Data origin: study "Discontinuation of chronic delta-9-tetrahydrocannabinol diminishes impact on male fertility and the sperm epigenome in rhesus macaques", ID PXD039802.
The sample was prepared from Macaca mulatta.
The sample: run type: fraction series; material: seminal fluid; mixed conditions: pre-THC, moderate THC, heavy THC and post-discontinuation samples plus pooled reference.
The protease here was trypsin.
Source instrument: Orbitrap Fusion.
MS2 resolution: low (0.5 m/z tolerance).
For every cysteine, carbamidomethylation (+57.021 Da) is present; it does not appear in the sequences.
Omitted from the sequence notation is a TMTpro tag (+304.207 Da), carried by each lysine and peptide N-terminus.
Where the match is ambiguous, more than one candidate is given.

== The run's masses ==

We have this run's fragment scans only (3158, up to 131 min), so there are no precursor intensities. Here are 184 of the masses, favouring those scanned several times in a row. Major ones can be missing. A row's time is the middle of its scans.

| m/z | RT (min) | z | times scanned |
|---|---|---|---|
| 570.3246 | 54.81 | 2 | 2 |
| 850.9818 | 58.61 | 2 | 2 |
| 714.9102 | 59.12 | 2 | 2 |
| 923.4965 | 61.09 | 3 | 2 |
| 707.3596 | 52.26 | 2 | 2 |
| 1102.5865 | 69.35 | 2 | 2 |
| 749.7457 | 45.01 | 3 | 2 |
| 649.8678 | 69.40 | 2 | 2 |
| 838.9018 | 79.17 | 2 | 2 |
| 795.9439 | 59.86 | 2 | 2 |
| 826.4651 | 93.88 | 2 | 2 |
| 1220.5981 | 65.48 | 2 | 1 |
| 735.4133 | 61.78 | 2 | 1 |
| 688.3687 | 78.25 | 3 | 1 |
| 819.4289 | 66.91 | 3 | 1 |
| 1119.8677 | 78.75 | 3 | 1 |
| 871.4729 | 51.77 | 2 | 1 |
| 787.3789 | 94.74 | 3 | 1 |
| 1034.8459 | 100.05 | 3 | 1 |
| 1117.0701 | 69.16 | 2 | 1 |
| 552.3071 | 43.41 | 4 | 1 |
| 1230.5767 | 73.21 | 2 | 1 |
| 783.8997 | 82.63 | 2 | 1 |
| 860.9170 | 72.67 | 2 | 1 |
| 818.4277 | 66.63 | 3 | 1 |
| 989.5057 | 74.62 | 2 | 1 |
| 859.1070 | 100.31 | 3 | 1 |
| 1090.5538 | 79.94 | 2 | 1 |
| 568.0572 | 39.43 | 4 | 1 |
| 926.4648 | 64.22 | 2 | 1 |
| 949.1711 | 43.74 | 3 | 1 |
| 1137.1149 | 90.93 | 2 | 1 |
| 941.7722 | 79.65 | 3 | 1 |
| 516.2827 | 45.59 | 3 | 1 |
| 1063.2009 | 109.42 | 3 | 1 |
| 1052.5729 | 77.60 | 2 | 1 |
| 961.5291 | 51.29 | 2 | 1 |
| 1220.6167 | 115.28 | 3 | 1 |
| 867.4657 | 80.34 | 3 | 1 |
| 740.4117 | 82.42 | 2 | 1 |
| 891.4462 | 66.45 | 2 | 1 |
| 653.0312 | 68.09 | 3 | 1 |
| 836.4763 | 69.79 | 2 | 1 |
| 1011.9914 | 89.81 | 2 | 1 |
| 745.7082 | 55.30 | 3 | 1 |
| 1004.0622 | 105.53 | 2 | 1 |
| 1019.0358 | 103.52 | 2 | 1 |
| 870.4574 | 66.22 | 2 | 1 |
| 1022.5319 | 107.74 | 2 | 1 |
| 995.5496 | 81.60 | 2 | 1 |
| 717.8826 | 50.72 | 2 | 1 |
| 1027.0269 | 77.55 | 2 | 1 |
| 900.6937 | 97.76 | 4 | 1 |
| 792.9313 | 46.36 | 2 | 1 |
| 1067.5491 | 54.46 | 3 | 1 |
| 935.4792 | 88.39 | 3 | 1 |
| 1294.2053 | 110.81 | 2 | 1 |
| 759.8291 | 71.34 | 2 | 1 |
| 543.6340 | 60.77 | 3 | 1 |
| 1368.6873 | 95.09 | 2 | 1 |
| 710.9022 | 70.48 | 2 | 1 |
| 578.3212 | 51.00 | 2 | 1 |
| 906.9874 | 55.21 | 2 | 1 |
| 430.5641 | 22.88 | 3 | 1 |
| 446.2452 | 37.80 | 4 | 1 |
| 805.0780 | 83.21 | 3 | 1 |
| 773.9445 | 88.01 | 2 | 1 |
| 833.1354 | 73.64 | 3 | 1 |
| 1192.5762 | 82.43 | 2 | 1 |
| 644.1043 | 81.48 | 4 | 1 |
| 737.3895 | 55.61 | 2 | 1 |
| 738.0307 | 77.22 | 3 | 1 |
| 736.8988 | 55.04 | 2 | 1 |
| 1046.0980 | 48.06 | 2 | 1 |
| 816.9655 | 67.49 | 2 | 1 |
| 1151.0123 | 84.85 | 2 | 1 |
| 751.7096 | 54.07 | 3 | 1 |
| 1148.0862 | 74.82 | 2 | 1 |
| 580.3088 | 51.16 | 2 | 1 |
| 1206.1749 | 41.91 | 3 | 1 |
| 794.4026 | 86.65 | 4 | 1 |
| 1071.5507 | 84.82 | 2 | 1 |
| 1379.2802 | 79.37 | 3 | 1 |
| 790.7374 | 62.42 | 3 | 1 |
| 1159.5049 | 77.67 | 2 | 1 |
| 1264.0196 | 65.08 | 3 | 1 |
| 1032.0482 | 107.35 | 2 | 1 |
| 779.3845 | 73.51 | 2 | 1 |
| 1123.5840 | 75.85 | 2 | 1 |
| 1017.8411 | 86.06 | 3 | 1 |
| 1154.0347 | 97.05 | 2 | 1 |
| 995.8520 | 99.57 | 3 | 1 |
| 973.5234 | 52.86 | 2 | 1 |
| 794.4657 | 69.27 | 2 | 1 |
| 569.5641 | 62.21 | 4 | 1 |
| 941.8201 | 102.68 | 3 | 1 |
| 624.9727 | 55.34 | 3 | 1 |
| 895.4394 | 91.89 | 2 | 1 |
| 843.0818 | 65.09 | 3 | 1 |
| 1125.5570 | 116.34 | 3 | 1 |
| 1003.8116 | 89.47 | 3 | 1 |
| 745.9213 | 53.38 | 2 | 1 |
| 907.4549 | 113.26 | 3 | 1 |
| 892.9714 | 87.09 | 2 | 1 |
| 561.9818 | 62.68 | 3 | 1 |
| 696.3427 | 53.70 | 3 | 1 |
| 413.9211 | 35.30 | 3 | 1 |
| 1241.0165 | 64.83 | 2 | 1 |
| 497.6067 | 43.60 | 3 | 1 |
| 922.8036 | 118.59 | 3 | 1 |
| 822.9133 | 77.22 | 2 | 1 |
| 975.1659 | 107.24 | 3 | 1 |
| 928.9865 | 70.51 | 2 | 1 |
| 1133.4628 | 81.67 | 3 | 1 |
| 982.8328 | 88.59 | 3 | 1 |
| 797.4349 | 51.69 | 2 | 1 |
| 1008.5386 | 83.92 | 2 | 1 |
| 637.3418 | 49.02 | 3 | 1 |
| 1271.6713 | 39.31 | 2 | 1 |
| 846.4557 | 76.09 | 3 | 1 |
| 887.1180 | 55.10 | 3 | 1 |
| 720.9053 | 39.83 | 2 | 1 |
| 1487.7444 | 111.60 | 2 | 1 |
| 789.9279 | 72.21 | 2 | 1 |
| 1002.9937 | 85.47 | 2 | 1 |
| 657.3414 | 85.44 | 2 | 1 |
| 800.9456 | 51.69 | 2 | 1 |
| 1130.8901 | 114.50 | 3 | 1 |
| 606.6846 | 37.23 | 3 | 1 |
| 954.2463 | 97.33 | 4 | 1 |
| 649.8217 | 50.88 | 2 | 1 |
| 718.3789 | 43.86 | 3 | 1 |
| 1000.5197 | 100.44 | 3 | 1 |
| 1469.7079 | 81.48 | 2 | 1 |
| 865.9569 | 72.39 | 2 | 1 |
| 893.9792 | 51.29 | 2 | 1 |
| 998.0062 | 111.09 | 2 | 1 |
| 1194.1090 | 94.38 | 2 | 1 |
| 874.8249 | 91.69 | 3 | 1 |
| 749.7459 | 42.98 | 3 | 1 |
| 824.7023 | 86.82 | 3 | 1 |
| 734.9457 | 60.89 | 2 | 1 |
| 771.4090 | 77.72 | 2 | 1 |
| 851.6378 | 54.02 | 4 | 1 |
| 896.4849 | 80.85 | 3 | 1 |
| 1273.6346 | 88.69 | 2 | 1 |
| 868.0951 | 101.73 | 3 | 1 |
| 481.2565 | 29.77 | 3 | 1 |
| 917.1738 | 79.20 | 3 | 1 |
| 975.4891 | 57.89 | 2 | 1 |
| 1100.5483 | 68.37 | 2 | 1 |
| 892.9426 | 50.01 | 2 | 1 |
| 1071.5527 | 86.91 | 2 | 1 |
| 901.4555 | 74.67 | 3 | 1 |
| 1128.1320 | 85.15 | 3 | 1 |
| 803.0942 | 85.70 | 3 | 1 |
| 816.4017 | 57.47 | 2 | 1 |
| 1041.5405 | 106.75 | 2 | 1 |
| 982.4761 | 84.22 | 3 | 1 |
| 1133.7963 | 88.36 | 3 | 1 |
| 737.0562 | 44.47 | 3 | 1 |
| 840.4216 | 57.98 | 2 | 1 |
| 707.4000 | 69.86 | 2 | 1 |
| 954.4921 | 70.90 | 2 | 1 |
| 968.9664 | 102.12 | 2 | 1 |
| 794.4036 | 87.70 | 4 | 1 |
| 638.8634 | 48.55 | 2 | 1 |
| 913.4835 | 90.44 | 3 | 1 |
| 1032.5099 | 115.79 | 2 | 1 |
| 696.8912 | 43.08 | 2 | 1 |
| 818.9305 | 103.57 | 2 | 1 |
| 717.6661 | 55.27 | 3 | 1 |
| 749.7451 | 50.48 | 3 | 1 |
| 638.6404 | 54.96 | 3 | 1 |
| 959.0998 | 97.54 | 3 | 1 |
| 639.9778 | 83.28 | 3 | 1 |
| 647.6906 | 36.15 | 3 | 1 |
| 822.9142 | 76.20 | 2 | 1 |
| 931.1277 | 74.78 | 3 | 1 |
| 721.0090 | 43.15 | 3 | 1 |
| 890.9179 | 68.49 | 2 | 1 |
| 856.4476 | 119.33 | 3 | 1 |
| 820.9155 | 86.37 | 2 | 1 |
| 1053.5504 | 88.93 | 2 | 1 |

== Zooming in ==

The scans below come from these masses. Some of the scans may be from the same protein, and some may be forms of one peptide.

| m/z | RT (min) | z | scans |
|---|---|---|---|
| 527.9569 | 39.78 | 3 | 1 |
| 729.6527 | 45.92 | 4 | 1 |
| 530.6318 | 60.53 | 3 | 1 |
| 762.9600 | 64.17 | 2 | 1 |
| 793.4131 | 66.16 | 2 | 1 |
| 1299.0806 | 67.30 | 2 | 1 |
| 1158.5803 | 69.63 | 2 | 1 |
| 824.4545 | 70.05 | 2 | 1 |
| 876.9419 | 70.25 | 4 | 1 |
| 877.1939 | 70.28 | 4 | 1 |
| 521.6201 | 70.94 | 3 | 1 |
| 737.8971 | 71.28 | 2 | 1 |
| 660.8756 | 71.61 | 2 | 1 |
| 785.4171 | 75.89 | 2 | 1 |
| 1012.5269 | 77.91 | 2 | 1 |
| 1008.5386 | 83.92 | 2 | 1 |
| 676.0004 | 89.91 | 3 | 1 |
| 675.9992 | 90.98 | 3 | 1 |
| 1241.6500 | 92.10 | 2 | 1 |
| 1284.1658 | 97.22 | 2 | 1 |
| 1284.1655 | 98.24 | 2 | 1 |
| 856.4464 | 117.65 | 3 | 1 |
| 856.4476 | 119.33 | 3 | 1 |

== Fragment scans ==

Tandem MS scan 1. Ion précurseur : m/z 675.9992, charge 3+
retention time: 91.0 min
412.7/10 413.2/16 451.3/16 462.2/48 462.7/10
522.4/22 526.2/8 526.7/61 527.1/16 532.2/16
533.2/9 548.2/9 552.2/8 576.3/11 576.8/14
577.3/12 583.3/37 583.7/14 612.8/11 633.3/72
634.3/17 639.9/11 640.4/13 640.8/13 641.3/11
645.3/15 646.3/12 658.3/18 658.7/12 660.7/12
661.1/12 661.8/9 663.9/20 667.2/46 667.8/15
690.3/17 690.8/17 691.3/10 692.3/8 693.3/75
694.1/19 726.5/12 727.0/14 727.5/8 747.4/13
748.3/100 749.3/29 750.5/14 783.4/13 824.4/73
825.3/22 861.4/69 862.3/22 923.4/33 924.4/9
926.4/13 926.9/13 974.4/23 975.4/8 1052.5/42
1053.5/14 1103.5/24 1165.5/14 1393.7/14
Fragment matches: 413.2 (y3+); 576.3 (y4+); 633.3 (y5+); 748.3 (y6+); 861.4 (y7+); 974.4 (y8+); 1103.5 (y9+); 552.2 (y9++); 667.2 (y11++); 693.3 (b4+); 824.4 (b5+); 923.4 (b6+); 462.2 (b6++); 1052.5 (b7+); 526.7 (b7++); 1165.5 (b8+); 583.3 (b8++); 639.9 (b9++); 1393.7 (b10+); 926.9 (b14++); 634.3 (y5+ M+1); 694.1 (b4+ M+1); 749.3 (y6+ M+1); 825.3 (b5+ M+1); 862.3 (y7+ M+1); 924.4 (b6+ M+1); 975.4 (y8+ M+1); 1053.5 (b7+ M+1)
Hits:
- DSADMVELLDGYTHR (0.99)

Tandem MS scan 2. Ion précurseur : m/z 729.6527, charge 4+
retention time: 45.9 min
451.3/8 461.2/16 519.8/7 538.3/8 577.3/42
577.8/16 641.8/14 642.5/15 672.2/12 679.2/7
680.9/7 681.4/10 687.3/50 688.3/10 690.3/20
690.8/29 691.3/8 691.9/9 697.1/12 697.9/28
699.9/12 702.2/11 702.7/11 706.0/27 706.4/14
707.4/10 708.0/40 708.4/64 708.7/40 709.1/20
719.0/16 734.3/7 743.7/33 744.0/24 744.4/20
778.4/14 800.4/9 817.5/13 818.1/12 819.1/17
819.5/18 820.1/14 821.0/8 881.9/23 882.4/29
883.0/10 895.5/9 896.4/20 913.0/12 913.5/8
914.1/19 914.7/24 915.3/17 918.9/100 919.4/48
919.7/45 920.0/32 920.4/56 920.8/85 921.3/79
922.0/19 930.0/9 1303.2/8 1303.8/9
Fragment matches: 461.2 (y4+); 687.3 (y6+); 800.4 (y7+); 681.4 (y9++); 817.5 (y12++); 882.4 (y13++); 519.8 (b4++); 577.3 (b5++); 641.8 (b6++); 778.4 (b9++); 743.7 (b12+++); 914.7 (b17+++); 688.3 (y6+ M+1)
Hits:
- KATEDEGSEQKIPEATNR (0.90)

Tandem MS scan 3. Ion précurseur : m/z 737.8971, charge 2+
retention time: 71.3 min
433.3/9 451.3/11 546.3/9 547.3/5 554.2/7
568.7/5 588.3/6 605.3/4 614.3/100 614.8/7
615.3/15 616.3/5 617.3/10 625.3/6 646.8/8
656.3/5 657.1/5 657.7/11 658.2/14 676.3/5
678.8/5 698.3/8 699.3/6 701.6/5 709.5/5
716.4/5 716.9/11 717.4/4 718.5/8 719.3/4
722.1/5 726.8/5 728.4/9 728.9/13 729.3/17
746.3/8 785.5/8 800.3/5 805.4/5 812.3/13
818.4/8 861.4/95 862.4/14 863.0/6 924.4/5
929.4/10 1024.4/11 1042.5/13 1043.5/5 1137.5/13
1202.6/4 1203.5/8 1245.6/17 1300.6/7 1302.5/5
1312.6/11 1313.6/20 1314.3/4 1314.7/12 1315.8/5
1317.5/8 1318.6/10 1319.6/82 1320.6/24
Fragment matches: 451.3 (y3+); 614.3 (y4+); 929.4 (y7+); 1042.5 (y8+); 433.3 (b1+); 546.3 (b2+); 617.3 (b3+); 746.3 (b4+); 861.4 (b5+); 1137.5 (b7+); 1300.6 (b8+); 728.4 (b4-H2O+); 718.5 (a4+); 1024.4 (b6+ or y8-H2O+); 728.9 (precursor-H2O++); 862.4 (b5+ M+1); 1043.5 (y8+ M+1)
Hits:
- QLAEDYLYR (0.99)

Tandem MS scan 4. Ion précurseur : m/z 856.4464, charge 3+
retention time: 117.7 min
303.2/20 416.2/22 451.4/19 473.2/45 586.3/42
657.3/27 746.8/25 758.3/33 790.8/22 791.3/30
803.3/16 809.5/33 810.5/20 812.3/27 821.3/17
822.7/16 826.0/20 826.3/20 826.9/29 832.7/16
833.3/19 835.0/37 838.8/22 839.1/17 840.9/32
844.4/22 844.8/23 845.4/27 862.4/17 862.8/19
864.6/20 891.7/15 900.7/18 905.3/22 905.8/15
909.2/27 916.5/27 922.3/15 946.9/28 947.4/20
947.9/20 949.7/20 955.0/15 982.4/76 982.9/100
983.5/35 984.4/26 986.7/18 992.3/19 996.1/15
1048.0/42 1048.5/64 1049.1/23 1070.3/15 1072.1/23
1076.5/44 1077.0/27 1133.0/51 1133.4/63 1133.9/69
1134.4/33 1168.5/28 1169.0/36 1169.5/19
Fragment matches: 303.2 (y3+); 416.2 (y4+); 473.2 (y5+); 586.3 (y6+); 657.3 (y7+); 758.3 (y8+); 845.4 (y9+); 916.5 (y10+); 864.6 (b5+); 791.3 (b12++); 826.3 (b13++); 862.4 (b14++); 905.3 (b15++); 1048.0 (b18++); 1076.5 (b19++); 1133.4 (b20++); 1169.0 (b21++); 946.9 (b16-H2O++); 982.4 (b17-H2O++)
Hits:
- AFLEVNEEGSEAAASTAIGIAGR (0.90)

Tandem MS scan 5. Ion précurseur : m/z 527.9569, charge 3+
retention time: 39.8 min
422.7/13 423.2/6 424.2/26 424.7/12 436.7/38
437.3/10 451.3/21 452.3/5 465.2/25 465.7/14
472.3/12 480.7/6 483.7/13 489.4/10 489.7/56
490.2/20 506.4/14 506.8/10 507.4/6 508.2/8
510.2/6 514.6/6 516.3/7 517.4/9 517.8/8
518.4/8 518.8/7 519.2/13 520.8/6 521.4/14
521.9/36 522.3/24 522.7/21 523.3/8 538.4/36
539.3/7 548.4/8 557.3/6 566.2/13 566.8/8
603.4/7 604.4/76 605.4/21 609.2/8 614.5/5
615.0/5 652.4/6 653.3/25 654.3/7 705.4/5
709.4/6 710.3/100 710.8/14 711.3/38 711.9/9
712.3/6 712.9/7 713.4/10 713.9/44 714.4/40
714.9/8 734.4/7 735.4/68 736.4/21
Fragment matches: 451.3 (y1+); 538.4 (y2+); 653.3 (y3+); 710.3 (y4+); 424.2 (y5++); 489.7 (y6++); 604.4 (b3+); 735.4 (b4+); 436.7 (b5++); 465.2 (b6++); 566.2 (b8++); 521.4 (y2-NH3+); 521.9 (precursor-H2O+++); 452.3 (y1+ M+1); 539.3 (y2+ M+1); 605.4 (b3+ M+1); 654.3 (y3+ M+1); 736.4 (b4+ M+1)
Hits:
- VAEMHGDSK (0.99)

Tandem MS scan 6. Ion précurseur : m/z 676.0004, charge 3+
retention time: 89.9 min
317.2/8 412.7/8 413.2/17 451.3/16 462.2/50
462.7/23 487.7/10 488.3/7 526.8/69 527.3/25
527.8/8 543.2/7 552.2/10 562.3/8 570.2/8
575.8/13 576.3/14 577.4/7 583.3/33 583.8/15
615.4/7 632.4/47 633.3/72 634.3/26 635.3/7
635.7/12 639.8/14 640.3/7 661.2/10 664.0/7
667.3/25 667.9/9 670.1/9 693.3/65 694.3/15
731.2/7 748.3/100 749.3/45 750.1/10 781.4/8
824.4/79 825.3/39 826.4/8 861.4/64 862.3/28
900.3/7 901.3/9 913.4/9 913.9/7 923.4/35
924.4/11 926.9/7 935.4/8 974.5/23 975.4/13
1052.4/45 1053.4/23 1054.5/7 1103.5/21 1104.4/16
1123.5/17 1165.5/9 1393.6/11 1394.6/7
The same precursor as scan 1. Recurring here: scan 1's y4+, y5+, y6+, y7+, y8+, y9+, y9++ and y11++.
Fragment matches: 413.2 (y3+); 576.3 (y4+); 633.3 (y5+); 317.2 (y5++); 748.3 (y6+); 861.4 (y7+); 974.5 (y8+); 487.7 (y8++); 1103.5 (y9+); 552.2 (y9++); 667.3 (y11++); 693.3 (b4+); 824.4 (b5+); 412.7 (b5++); 923.4 (b6+); 462.2 (b6++); 1052.4 (b7+); 526.8 (b7++); 1165.5 (b8+); 583.3 (b8++); 639.8 (b9++); 1393.6 (b10+); 926.9 (b14++); 615.4 (y5-H2O+); 731.2 (y6-NH3+); 543.2 (y9-H2O++); 670.1 (precursor-H2O+++); 577.4 (y4+ M+1); 634.3 (y5+ M+1); 694.3 (b4+ M+1); 749.3 (y6+ M+1); 825.3 (b5+ M+1); 862.3 (y7+ M+1); 924.4 (b6+ M+1); 975.4 (y8+ M+1); 1053.4 (b7+ M+1); 1104.4 (y9+ M+1); 1394.6 (b10+ M+1)
Hits:
- DSADMVELLDGYTHR (0.99)

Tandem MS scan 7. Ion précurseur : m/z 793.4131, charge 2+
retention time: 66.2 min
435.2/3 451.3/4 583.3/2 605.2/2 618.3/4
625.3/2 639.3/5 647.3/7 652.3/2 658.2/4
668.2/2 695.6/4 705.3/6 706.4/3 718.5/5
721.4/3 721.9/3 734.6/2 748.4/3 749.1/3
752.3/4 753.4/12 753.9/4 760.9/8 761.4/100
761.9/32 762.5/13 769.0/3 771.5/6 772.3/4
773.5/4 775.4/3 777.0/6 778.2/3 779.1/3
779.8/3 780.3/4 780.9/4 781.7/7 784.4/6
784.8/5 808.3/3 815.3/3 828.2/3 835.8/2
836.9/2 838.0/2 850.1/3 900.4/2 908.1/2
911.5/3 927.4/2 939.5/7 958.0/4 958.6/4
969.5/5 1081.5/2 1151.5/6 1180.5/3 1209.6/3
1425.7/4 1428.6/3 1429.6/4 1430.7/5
Fragment matches: 435.2 (y3+); 647.3 (y5+); 1081.5 (y9+); 1180.5 (y10+); 652.3 (b3+); 939.5 (b6+); 1151.5 (b8+)
Hits:
- TVFGTEPDM[Oxidation]IR (0.90)

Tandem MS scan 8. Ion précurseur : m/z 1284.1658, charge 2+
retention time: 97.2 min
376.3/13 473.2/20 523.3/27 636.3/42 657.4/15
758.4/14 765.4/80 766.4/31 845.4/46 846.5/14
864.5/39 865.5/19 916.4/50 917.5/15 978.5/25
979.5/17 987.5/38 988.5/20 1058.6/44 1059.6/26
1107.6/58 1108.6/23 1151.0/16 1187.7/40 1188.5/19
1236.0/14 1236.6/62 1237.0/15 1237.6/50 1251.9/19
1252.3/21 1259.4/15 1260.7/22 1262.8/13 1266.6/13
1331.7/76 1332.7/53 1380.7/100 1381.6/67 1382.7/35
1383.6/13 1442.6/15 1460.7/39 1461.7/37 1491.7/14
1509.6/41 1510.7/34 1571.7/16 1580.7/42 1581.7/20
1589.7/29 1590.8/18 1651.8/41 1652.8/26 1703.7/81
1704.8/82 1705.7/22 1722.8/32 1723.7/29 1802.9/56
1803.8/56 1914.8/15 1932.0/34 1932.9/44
Same neutral mass as scan 4, at another charge, but 20 min earlier. The peaks in common include scan 4's b5+, y5+, y7+, y8+, y9+ and y10+.
Fragment matches: 473.2 (y5+); 657.4 (y7+); 758.4 (y8+); 845.4 (y9+); 916.4 (y10+); 987.5 (y11+); 1058.6 (y12+); 1187.7 (y13+); 1331.7 (y15+); 1460.7 (y16+); 1589.7 (y17+); 1703.7 (y18+); 1802.9 (y19+); 1932.0 (y20+); 376.3 (b1+); 523.3 (b2+); 636.3 (b3+); 765.4 (b4+); 864.5 (b5+); 978.5 (b6+); 1107.6 (b7+); 1236.6 (b8+); 1380.7 (b10+); 1509.6 (b11+); 1580.7 (b12+); 1651.8 (b13+); 1722.8 (b14+); 1442.6 (y16-H2O+); 1571.7 (y17-H2O+); 1914.8 (y20-NH3+); 1491.7 (b11-H2O+); 766.4 (b4+ M+1); 865.5 (b5+ M+1); 917.5 (y10+ M+1); 979.5 (b6+ M+1); 988.5 (y11+ M+1); 1059.6 (y12+ M+1); 1108.6 (b7+ M+1); 1188.5 (y13+ M+1); 1332.7 (y15+ M+1); 1381.6 (b10+ M+1); 1461.7 (y16+ M+1); 1510.7 (b11+ M+1); 1581.7 (b12+ M+1); 1590.8 (y17+ M+1); 1652.8 (b13+ M+1); 1704.8 (y18+ M+1); 1723.7 (b14+ M+1); 1803.8 (y19+ M+1); 1932.9 (y20+ M+1)
Hits:
- AFLEVNEEGSEAAASTAIGIAGR (0.99)

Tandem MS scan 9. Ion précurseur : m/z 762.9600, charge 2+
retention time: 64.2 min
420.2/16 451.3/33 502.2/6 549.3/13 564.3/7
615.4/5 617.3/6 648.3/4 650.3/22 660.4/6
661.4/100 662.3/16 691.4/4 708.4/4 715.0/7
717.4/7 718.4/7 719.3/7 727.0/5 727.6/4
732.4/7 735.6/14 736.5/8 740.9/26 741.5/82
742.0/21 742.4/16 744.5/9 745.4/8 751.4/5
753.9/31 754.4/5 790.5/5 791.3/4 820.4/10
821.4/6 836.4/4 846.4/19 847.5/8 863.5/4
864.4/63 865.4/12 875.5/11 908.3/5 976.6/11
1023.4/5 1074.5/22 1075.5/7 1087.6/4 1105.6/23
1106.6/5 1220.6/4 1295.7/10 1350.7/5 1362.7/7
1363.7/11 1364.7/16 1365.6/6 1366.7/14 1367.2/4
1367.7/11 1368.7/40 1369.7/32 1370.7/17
Fragment matches: 451.3 (y1+); 564.3 (y2+); 661.4 (y3+); 875.5 (y5+); 976.6 (y6+); 1105.6 (y7+); 420.2 (b1+); 549.3 (b2+); 650.3 (b3+); 864.4 (b5+); 1074.5 (b7+); 744.5 (y4-H2O+); 1087.6 (y7-H2O+); 846.4 (b5-H2O+); 753.9 (precursor-H2O++); 662.3 (y3+ M+1); 847.5 (b5-H2O+ M+1); 865.4 (b5+ M+1); 1075.5 (b7+ M+1); 1106.6 (y7+ M+1)
Hits:
- DETLTPIK (0.99)

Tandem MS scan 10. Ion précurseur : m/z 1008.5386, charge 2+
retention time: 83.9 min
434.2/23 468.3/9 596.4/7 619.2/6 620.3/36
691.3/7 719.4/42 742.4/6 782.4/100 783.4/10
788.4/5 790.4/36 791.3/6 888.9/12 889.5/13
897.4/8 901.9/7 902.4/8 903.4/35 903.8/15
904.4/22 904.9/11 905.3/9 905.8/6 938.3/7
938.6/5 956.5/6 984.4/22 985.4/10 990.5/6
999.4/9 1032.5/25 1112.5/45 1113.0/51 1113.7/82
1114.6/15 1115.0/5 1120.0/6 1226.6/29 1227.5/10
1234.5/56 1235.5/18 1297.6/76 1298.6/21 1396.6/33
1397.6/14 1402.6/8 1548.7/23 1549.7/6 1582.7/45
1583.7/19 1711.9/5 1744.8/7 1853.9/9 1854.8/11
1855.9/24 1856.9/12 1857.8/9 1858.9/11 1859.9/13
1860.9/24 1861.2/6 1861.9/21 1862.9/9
Fragment matches: 468.3 (y4+); 596.4 (y5+); 782.4 (y7+); 897.4 (y8+); 984.4 (y9+); 1113.7 (y10+); 1226.6 (y11+); 1297.6 (y12+); 1396.6 (y13+); 1582.7 (y14+); 434.2 (b1+); 620.3 (b2+); 719.4 (b3+); 790.4 (b4+); 903.4 (b5+); 1032.5 (b6+); 1234.5 (b8+); 1548.7 (b11+); 1744.8 (b13+); 1402.6 (b10-H2O+); 691.3 (a3+); 999.4 (precursor-H2O++); 783.4 (y7+ M+1); 791.3 (b4+ M+1); 985.4 (y9+ M+1); 1114.6 (y10+ M+1); 1227.5 (y11+ M+1); 1235.5 (b8+ M+1); 1298.6 (y12+ M+1); 1397.6 (y13+ M+1); 1549.7 (b11+ M+1); 1583.7 (y14+ M+1)
Hits:
- EWVAIESDSVQPVPR (0.99)

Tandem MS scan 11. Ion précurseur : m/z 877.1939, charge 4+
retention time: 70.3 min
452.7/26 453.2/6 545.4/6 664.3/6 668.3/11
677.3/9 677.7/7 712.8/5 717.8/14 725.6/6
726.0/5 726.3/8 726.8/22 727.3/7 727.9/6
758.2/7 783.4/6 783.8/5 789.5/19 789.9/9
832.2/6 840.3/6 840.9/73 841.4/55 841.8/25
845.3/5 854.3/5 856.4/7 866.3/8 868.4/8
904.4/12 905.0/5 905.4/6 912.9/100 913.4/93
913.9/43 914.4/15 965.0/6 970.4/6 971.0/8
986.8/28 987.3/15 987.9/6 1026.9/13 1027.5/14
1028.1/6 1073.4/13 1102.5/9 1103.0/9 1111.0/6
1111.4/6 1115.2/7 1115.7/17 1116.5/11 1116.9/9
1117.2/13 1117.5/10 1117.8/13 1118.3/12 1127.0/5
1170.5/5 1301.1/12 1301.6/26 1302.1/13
Fragment matches: 545.4 (y4+); 912.9 (y15++); 970.4 (y16++); 1027.5 (y17++); 1170.5 (y20++); 1301.6 (y22++); 789.5 (b4+); 904.4 (b5+); 452.7 (b5++); 677.3 (b9++); 726.8 (b10++); 783.4 (b11++); 840.9 (b12++); 1102.5 (b17++); 1073.4 (b25+++)
Hits:
- REQADTCSTVLDPNVLVTCNRPEQEIR at M+1 (0.95)

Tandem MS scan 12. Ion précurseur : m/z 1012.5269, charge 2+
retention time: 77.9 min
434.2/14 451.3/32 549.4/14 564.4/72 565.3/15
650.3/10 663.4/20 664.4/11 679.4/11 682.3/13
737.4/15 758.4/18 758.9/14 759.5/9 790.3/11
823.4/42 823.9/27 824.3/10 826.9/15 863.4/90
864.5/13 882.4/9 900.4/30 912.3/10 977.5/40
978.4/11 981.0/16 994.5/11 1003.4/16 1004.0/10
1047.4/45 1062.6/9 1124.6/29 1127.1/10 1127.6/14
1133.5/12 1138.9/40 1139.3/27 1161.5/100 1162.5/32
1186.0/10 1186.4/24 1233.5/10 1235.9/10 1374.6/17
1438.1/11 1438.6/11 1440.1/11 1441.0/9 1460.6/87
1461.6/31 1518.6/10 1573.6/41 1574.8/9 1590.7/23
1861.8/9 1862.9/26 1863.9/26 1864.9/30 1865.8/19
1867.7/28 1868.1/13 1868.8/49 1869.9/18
Fragment matches: 451.3 (y1+); 564.4 (y2+); 679.4 (y3+); 863.4 (y5+); 977.5 (y6+); 1124.6 (y7+); 1374.6 (y9+); 1590.7 (y11+); 650.3 (b3+); 737.4 (b4+); 900.4 (b5+); 1047.4 (b6+); 1161.5 (b7+); 1460.6 (b10+); 1573.6 (b11+); 882.4 (b5-H2O+); 1133.5 (a7+); 434.2 (b1+ or y1-NH3+); 1003.4 (precursor-H2O++); 565.3 (y2+ M+1); 864.5 (y5+ M+1); 978.4 (y6+ M+1); 1162.5 (b7+ M+1); 1461.6 (b10+ M+1); 1574.8 (b11+ M+1)
Hits:
- ESESYFNPSDIK (0.99)

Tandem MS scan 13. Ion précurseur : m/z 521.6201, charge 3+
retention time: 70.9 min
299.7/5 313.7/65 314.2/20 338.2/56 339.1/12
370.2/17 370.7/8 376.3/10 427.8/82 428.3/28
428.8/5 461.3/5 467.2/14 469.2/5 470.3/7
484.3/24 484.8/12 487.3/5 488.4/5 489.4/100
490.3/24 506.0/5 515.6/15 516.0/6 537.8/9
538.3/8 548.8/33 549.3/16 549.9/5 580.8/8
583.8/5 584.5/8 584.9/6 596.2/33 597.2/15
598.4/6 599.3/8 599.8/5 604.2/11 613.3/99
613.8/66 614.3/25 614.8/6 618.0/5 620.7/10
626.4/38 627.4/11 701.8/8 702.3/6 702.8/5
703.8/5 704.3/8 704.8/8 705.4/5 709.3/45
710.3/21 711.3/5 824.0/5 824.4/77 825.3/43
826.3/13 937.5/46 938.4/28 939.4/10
Fragment matches: 338.2 (y2+); 467.2 (y3+); 596.2 (y4+); 709.3 (y5+); 824.4 (y6+); 937.5 (y7+); 469.2 (y7++); 537.8 (y8++); 376.3 (b1+); 489.4 (b2+); 626.4 (b3+); 313.7 (b3++); 370.2 (b4++); 427.8 (b5++); 484.3 (b6++); 548.8 (b7++); 613.3 (b8++); 461.3 (a2+); 515.6 (precursor-H2O+++); 490.3 (b2+ M+1); 597.2 (y4+ M+1); 627.4 (b3+ M+1); 710.3 (y5+ M+1); 825.3 (y6+ M+1); 938.4 (y7+ M+1)
Hits:
- AIHLDLEEYR (0.99)

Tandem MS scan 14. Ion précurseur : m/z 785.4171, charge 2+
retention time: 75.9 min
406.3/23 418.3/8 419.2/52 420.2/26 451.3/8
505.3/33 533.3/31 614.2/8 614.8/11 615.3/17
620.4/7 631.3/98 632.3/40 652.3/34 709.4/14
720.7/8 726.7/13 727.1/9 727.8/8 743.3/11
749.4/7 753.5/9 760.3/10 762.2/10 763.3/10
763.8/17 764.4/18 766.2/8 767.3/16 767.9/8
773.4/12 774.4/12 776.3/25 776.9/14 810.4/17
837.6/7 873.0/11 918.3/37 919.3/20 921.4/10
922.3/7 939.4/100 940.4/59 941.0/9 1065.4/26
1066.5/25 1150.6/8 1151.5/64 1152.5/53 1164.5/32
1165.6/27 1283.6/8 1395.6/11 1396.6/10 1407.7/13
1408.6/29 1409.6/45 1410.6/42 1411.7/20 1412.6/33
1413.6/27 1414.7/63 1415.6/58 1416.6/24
Compared with scan 7, this peptide measures about 15.99 Da lighter. The peaks in common include scan 7's b3+, b6+ and b8+. Shifted by that mass: that scan's y3+ to 419.2, y5+ to 631.3, y9+ to 1065.4, y10+ to 1164.5.
Fragment matches: 419.2 (y3+); 631.3 (y5+); 760.3 (y6+); 918.3 (y8+); 1065.4 (y9+); 533.3 (y9++); 1164.5 (y10+); 406.3 (b1+); 505.3 (b2+); 652.3 (b3+); 709.4 (b4+); 810.4 (b5+); 939.4 (b6+); 1151.5 (b8+); 1395.6 (b10+); 614.2 (y5-NH3+); 743.3 (y6-NH3+); 921.4 (b6-H2O+); 776.3 (precursor-H2O++); 632.3 (y5+ M+1); 919.3 (y8+ M+1); 922.3 (b6-H2O+ M+1); 940.4 (b6+ M+1); 1152.5 (b8+ M+1); 1165.6 (y10+ M+1); 1396.6 (b10+ M+1)
Hits:
- TVFGTEPDMIR (0.99)

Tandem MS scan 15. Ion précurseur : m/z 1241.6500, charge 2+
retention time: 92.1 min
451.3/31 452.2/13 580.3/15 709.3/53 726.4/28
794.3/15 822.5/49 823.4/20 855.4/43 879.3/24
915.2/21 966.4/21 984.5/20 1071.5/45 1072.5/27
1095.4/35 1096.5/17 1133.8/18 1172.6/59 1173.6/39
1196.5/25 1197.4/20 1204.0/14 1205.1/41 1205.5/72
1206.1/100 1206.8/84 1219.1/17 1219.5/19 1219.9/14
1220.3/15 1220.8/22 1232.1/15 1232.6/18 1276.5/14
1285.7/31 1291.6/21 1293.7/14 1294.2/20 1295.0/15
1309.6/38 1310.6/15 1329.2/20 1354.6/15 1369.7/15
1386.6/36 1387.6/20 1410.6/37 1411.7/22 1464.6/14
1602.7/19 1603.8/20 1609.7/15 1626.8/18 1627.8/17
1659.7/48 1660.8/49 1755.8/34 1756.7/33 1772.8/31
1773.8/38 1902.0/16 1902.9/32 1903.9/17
Fragment matches: no assignments
Hits: no peptide assigned

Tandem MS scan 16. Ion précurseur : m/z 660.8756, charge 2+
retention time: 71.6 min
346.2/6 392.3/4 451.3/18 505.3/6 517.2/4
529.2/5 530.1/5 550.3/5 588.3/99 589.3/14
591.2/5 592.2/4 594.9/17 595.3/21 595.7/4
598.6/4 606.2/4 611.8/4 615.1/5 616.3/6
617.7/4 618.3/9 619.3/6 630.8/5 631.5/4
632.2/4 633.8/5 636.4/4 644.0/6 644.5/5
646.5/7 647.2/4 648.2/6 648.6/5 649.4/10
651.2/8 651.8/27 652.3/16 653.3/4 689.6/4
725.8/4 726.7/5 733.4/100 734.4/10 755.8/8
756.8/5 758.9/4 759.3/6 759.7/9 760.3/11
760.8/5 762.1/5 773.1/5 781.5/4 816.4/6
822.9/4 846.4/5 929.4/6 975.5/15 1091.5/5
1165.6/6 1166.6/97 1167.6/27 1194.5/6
Fragment matches: 346.2 (y3+); 588.3 (y5+); 816.4 (y7+); 929.4 (y8+); 392.3 (b1+); 505.3 (b2+); 618.3 (b3+); 733.4 (b4+); 846.4 (b5+); 975.5 (b6+); 651.8 (precursor-H2O++); 589.3 (y5+ M+1); 734.4 (b4+ M+1)
Hits:
- SLLDLENGR (0.99)

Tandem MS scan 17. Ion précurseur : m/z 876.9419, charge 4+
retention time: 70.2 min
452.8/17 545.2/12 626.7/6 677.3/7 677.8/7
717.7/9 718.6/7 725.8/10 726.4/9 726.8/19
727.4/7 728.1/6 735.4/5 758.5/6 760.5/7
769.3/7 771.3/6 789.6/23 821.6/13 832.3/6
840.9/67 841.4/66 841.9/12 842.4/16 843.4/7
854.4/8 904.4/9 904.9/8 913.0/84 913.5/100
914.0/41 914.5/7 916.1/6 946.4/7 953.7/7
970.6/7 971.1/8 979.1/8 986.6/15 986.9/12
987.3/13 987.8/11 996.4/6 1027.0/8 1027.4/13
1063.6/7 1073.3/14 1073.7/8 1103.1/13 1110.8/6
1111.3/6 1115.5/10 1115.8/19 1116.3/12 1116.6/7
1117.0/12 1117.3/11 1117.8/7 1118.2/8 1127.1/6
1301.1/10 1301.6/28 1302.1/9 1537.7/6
Fragment matches: 545.2 (y4+); 771.3 (y6+); 913.0 (y15++); 970.6 (y16++); 1027.4 (y17++); 1127.1 (y19++); 1301.6 (y22++); 789.6 (b4+); 904.4 (b5+); 452.8 (b5++); 626.7 (b8++); 677.3 (b9++); 726.8 (b10++); 840.9 (b12++); 946.4 (b14++); 1073.3 (b25+++); 986.9 (b15-H2O++)
Hits:
- REQADTCSTVLDPNVLVTCNRPEQEIR (0.99)

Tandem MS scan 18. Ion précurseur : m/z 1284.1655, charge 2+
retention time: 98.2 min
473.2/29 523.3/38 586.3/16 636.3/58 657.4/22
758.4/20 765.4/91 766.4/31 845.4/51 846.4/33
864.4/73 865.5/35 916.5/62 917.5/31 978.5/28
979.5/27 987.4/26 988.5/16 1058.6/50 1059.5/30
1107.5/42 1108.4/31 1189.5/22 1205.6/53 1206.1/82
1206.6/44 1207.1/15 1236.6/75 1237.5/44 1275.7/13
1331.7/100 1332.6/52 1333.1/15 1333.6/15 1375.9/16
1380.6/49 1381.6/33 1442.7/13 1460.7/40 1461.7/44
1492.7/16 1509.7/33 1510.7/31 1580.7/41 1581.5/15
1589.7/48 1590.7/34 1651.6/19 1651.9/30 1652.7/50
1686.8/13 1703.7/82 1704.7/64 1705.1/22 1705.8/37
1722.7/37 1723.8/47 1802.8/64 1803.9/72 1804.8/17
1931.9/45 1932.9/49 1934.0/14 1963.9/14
Same precursor as scan 8. Recurring here: that scan's y11+, y12+, y15+, y16+, y17+, y18+, y19+ and y20+.
Fragment matches: 473.2 (y5+); 586.3 (y6+); 657.4 (y7+); 758.4 (y8+); 845.4 (y9+); 916.5 (y10+); 987.4 (y11+); 1058.6 (y12+); 1331.7 (y15+); 1460.7 (y16+); 1589.7 (y17+); 1703.7 (y18+); 1802.8 (y19+); 1931.9 (y20+); 523.3 (b2+); 636.3 (b3+); 765.4 (b4+); 864.4 (b5+); 978.5 (b6+); 1107.5 (b7+); 1236.6 (b8+); 1380.6 (b10+); 1509.7 (b11+); 1580.7 (b12+); 1722.7 (b14+); 1442.7 (y16-H2O+); 1686.8 (y18-NH3+); 1492.7 (b11-NH3+); 1963.9 (b17-H2O+); 766.4 (b4+ M+1); 846.4 (y9+ M+1); 865.5 (b5+ M+1); 917.5 (y10+ M+1); 988.5 (y11+ M+1); 1059.5 (y12+ M+1); 1108.4 (b7+ M+1); 1237.5 (b8+ M+1); 1332.6 (y15+ M+1); 1381.6 (b10+ M+1); 1461.7 (y16+ M+1); 1510.7 (b11+ M+1); 1581.5 (b12+ M+1); 1590.7 (y17+ M+1); 1704.7 (y18+ M+1); 1723.8 (b14+ M+1); 1803.9 (y19+ M+1); 1932.9 (y20+ M+1)
Hits:
- AFLEVNEEGSEAAASTAIGIAGR (0.99)

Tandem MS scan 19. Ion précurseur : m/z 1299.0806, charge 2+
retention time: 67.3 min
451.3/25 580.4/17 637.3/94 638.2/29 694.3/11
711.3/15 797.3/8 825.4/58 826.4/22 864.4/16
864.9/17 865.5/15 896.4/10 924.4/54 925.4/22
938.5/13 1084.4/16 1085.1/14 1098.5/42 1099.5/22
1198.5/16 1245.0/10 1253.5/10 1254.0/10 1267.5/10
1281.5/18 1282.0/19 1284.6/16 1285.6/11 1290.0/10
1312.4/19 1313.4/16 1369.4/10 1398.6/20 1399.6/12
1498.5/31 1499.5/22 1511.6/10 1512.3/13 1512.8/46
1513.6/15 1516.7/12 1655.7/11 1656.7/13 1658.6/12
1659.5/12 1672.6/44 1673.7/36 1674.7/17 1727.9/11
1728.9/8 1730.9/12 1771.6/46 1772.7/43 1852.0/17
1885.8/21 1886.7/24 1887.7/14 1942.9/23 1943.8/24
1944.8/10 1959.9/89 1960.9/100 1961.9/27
Fragment matches: no assignments
Hits: no reliable match

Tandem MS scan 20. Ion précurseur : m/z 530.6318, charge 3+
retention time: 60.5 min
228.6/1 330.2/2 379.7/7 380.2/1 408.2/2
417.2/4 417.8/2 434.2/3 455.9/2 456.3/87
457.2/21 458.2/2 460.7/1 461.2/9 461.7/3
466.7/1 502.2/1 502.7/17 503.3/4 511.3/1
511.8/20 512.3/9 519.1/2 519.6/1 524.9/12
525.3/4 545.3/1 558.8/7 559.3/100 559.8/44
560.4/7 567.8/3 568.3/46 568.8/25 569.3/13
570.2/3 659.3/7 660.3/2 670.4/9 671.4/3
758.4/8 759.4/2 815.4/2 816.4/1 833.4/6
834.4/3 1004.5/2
Fragment matches: no assignments
Hits: none found

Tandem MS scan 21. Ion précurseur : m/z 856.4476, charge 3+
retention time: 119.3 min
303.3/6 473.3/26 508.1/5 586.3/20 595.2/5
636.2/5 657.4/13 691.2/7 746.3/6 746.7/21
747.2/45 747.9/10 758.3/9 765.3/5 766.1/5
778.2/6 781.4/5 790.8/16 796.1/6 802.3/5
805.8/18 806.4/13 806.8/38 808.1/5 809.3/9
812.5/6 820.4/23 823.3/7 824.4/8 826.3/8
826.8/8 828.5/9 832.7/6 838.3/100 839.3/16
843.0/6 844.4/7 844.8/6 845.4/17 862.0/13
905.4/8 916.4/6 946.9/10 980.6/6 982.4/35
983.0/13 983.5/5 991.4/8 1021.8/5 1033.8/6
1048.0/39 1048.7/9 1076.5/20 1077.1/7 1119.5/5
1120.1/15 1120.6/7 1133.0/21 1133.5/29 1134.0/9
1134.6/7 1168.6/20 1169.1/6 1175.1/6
The same precursor as scan 4, but 2 min later. Shared peaks include that scan's b20++, b21++, y5+, y6+, y7+, y8+, y9+ and y10+.
Fragment matches: 473.3 (y5+); 586.3 (y6+); 657.4 (y7+); 758.3 (y8+); 845.4 (y9+); 916.4 (y10+); 636.2 (b3+); 765.3 (b4+); 790.8 (b12++); 826.3 (b13++); 862.0 (b14++); 905.4 (b15++); 991.4 (b17++); 1048.0 (b18++); 1076.5 (b19++); 1133.5 (b20++); 1168.6 (b21++); 828.5 (y9-NH3+); 746.3 (b11-H2O++); 946.9 (b16-H2O++); 982.4 (b17-H2O++)
Hits:
- AFLEVNEEGSEAAASTAIGIAGR (0.90)

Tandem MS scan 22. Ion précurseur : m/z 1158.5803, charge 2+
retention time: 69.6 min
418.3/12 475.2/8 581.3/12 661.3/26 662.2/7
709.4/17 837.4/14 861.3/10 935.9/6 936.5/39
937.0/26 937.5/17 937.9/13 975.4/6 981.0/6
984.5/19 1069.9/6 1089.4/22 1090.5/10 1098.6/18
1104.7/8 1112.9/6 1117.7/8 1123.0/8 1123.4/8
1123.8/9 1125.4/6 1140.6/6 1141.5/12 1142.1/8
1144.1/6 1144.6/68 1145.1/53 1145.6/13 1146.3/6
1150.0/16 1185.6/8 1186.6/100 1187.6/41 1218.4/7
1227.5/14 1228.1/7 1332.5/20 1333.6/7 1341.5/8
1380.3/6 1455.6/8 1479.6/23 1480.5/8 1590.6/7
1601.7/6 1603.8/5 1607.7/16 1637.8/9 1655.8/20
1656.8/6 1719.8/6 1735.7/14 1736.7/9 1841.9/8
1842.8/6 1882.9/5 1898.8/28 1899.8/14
Fragment matches: 475.2 (y4+); 661.3 (y6+); 861.3 (y8+); 975.4 (y9+); 1089.4 (y10+); 1218.4 (y11+); 1332.5 (y12+); 1479.6 (y13+); 1607.7 (y14+); 1735.7 (y15+); 1898.8 (y16+); 418.3 (b1+); 581.3 (b2+); 709.4 (b3+); 837.4 (b4+); 984.5 (b5+); 1098.6 (b6+); 1227.5 (b7+); 1341.5 (b8+); 1455.6 (b9+); 1655.8 (b11+); 1841.9 (b13+); 1590.6 (y14-NH3+); 1637.8 (b11-H2O+); 662.2 (y6+ M+1); 1090.5 (y10+ M+1); 1333.6 (y12+ M+1); 1480.5 (y13+ M+1); 1656.8 (b11+ M+1); 1736.7 (y15+ M+1); 1842.8 (b13+ M+1); 1899.8 (y16+ M+1)
Hits:
- LYQQFNENNSIGETQAR (0.99)

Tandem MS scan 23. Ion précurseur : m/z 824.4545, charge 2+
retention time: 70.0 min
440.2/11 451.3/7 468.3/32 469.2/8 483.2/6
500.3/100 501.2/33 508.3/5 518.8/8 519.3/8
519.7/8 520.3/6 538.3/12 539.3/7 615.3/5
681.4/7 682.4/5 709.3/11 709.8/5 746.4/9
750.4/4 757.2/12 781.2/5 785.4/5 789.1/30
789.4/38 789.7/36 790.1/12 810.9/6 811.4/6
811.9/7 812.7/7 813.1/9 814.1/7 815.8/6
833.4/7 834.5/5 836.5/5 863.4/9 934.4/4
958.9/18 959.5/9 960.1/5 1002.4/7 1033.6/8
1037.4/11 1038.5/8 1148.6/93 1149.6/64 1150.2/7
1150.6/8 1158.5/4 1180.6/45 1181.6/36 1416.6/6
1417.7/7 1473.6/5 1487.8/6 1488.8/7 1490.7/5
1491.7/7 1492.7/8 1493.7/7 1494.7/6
Fragment matches: 500.3 (y4+); 615.3 (y5+); 785.4 (y7+); 1180.6 (y11+); 468.3 (b1+); 750.4 (b4+); 863.4 (b5+); 934.4 (b6+); 1033.6 (b7+); 1148.6 (b8+); 1473.6 (b11+); 483.2 (y4-NH3+); 440.2 (a1+); 469.2 (b1+ M+1); 501.2 (y4+ M+1); 1149.6 (b8+ M+1); 1181.6 (y11+ M+1)
Hits:
- YPANIAVDPVER (0.99)

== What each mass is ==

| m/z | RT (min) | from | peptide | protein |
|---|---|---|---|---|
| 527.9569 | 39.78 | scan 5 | VAEMHGDSK | MMP9 |
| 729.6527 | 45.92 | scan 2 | KATEDEGSEQKIPEATNR | SERPINC1 |
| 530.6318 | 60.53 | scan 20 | unlabelled | - |
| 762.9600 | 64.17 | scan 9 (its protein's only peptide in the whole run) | DETLTPIK | Ig-like domain-containing protein (A0A5F8A179) (rests on one peptide) |
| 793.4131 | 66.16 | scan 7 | TVFGTEPDM[Oxidation]IR | CNDP1 |
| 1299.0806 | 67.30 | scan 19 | unlabelled | - |
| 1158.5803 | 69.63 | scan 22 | LYQQFNENNSIGETQAR | PLCZ1 |
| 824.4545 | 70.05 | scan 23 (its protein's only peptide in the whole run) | YPANIAVDPVER | EGF (rests on one peptide) |
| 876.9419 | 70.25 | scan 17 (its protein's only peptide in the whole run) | REQADTCSTVLDPNVLVTCNRPEQEIR | EFNB1 (rests on one peptide) |
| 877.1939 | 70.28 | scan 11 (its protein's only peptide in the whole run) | REQADTCSTVLDPNVLVTCNRPEQEIR at M+1 | EFNB1 (rests on one peptide) |
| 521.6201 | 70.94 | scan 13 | AIHLDLEEYR | CNDP1 |
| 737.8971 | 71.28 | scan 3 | QLAEDYLYR | MMP9 |
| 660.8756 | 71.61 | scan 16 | SLLDLENGR | Periplakin (G7NPK3) |
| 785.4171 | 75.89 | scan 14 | TVFGTEPDMIR | CNDP1 |
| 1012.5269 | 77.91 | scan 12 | ESESYFNPSDIK | PLCZ1 |
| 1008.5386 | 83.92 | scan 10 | EWVAIESDSVQPVPR | CNDP1 |
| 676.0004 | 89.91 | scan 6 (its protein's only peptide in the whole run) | DSADMVELLDGYTHR | KREMEN1 (rests on one peptide) |
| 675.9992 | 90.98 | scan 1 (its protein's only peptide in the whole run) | DSADMVELLDGYTHR | KREMEN1 (rests on one peptide) |
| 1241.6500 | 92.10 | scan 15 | unlabelled | - |
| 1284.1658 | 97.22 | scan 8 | AFLEVNEEGSEAAASTAIGIAGR | SERPINC1 |
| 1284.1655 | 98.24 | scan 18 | AFLEVNEEGSEAAASTAIGIAGR | SERPINC1 |
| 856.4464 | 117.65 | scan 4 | AFLEVNEEGSEAAASTAIGIAGR | SERPINC1 |
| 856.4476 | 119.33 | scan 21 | AFLEVNEEGSEAAASTAIGIAGR | SERPINC1 |

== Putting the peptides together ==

- Scans 2, 4, 8, 18 and 21: 2 peptides of Antithrombin-III (SERPINC1, A0N066). These scans cover residues 61-78 and 403-425 of its 464 residues.
- Scans 3 and 5: 2 peptides of Matrix metalloproteinase-9 (MMP9, H9Z944). These scans cover residues 43-51 and 57-65 of its 707 residues.
- Scans 7, 10, 13 and 14: 3 peptides of Carnosine dipeptidase 1 (CNDP1, A0A1D5RC16). These scans cover residues 60-74, 317-326 and 441-451 of its 512 residues.
- Scans 12 and 22: 2 peptides of Phosphoinositide phospholipase C (PLCZ1, F6XHY0). These scans cover residues 369-385 and 466-477 of its 608 residues.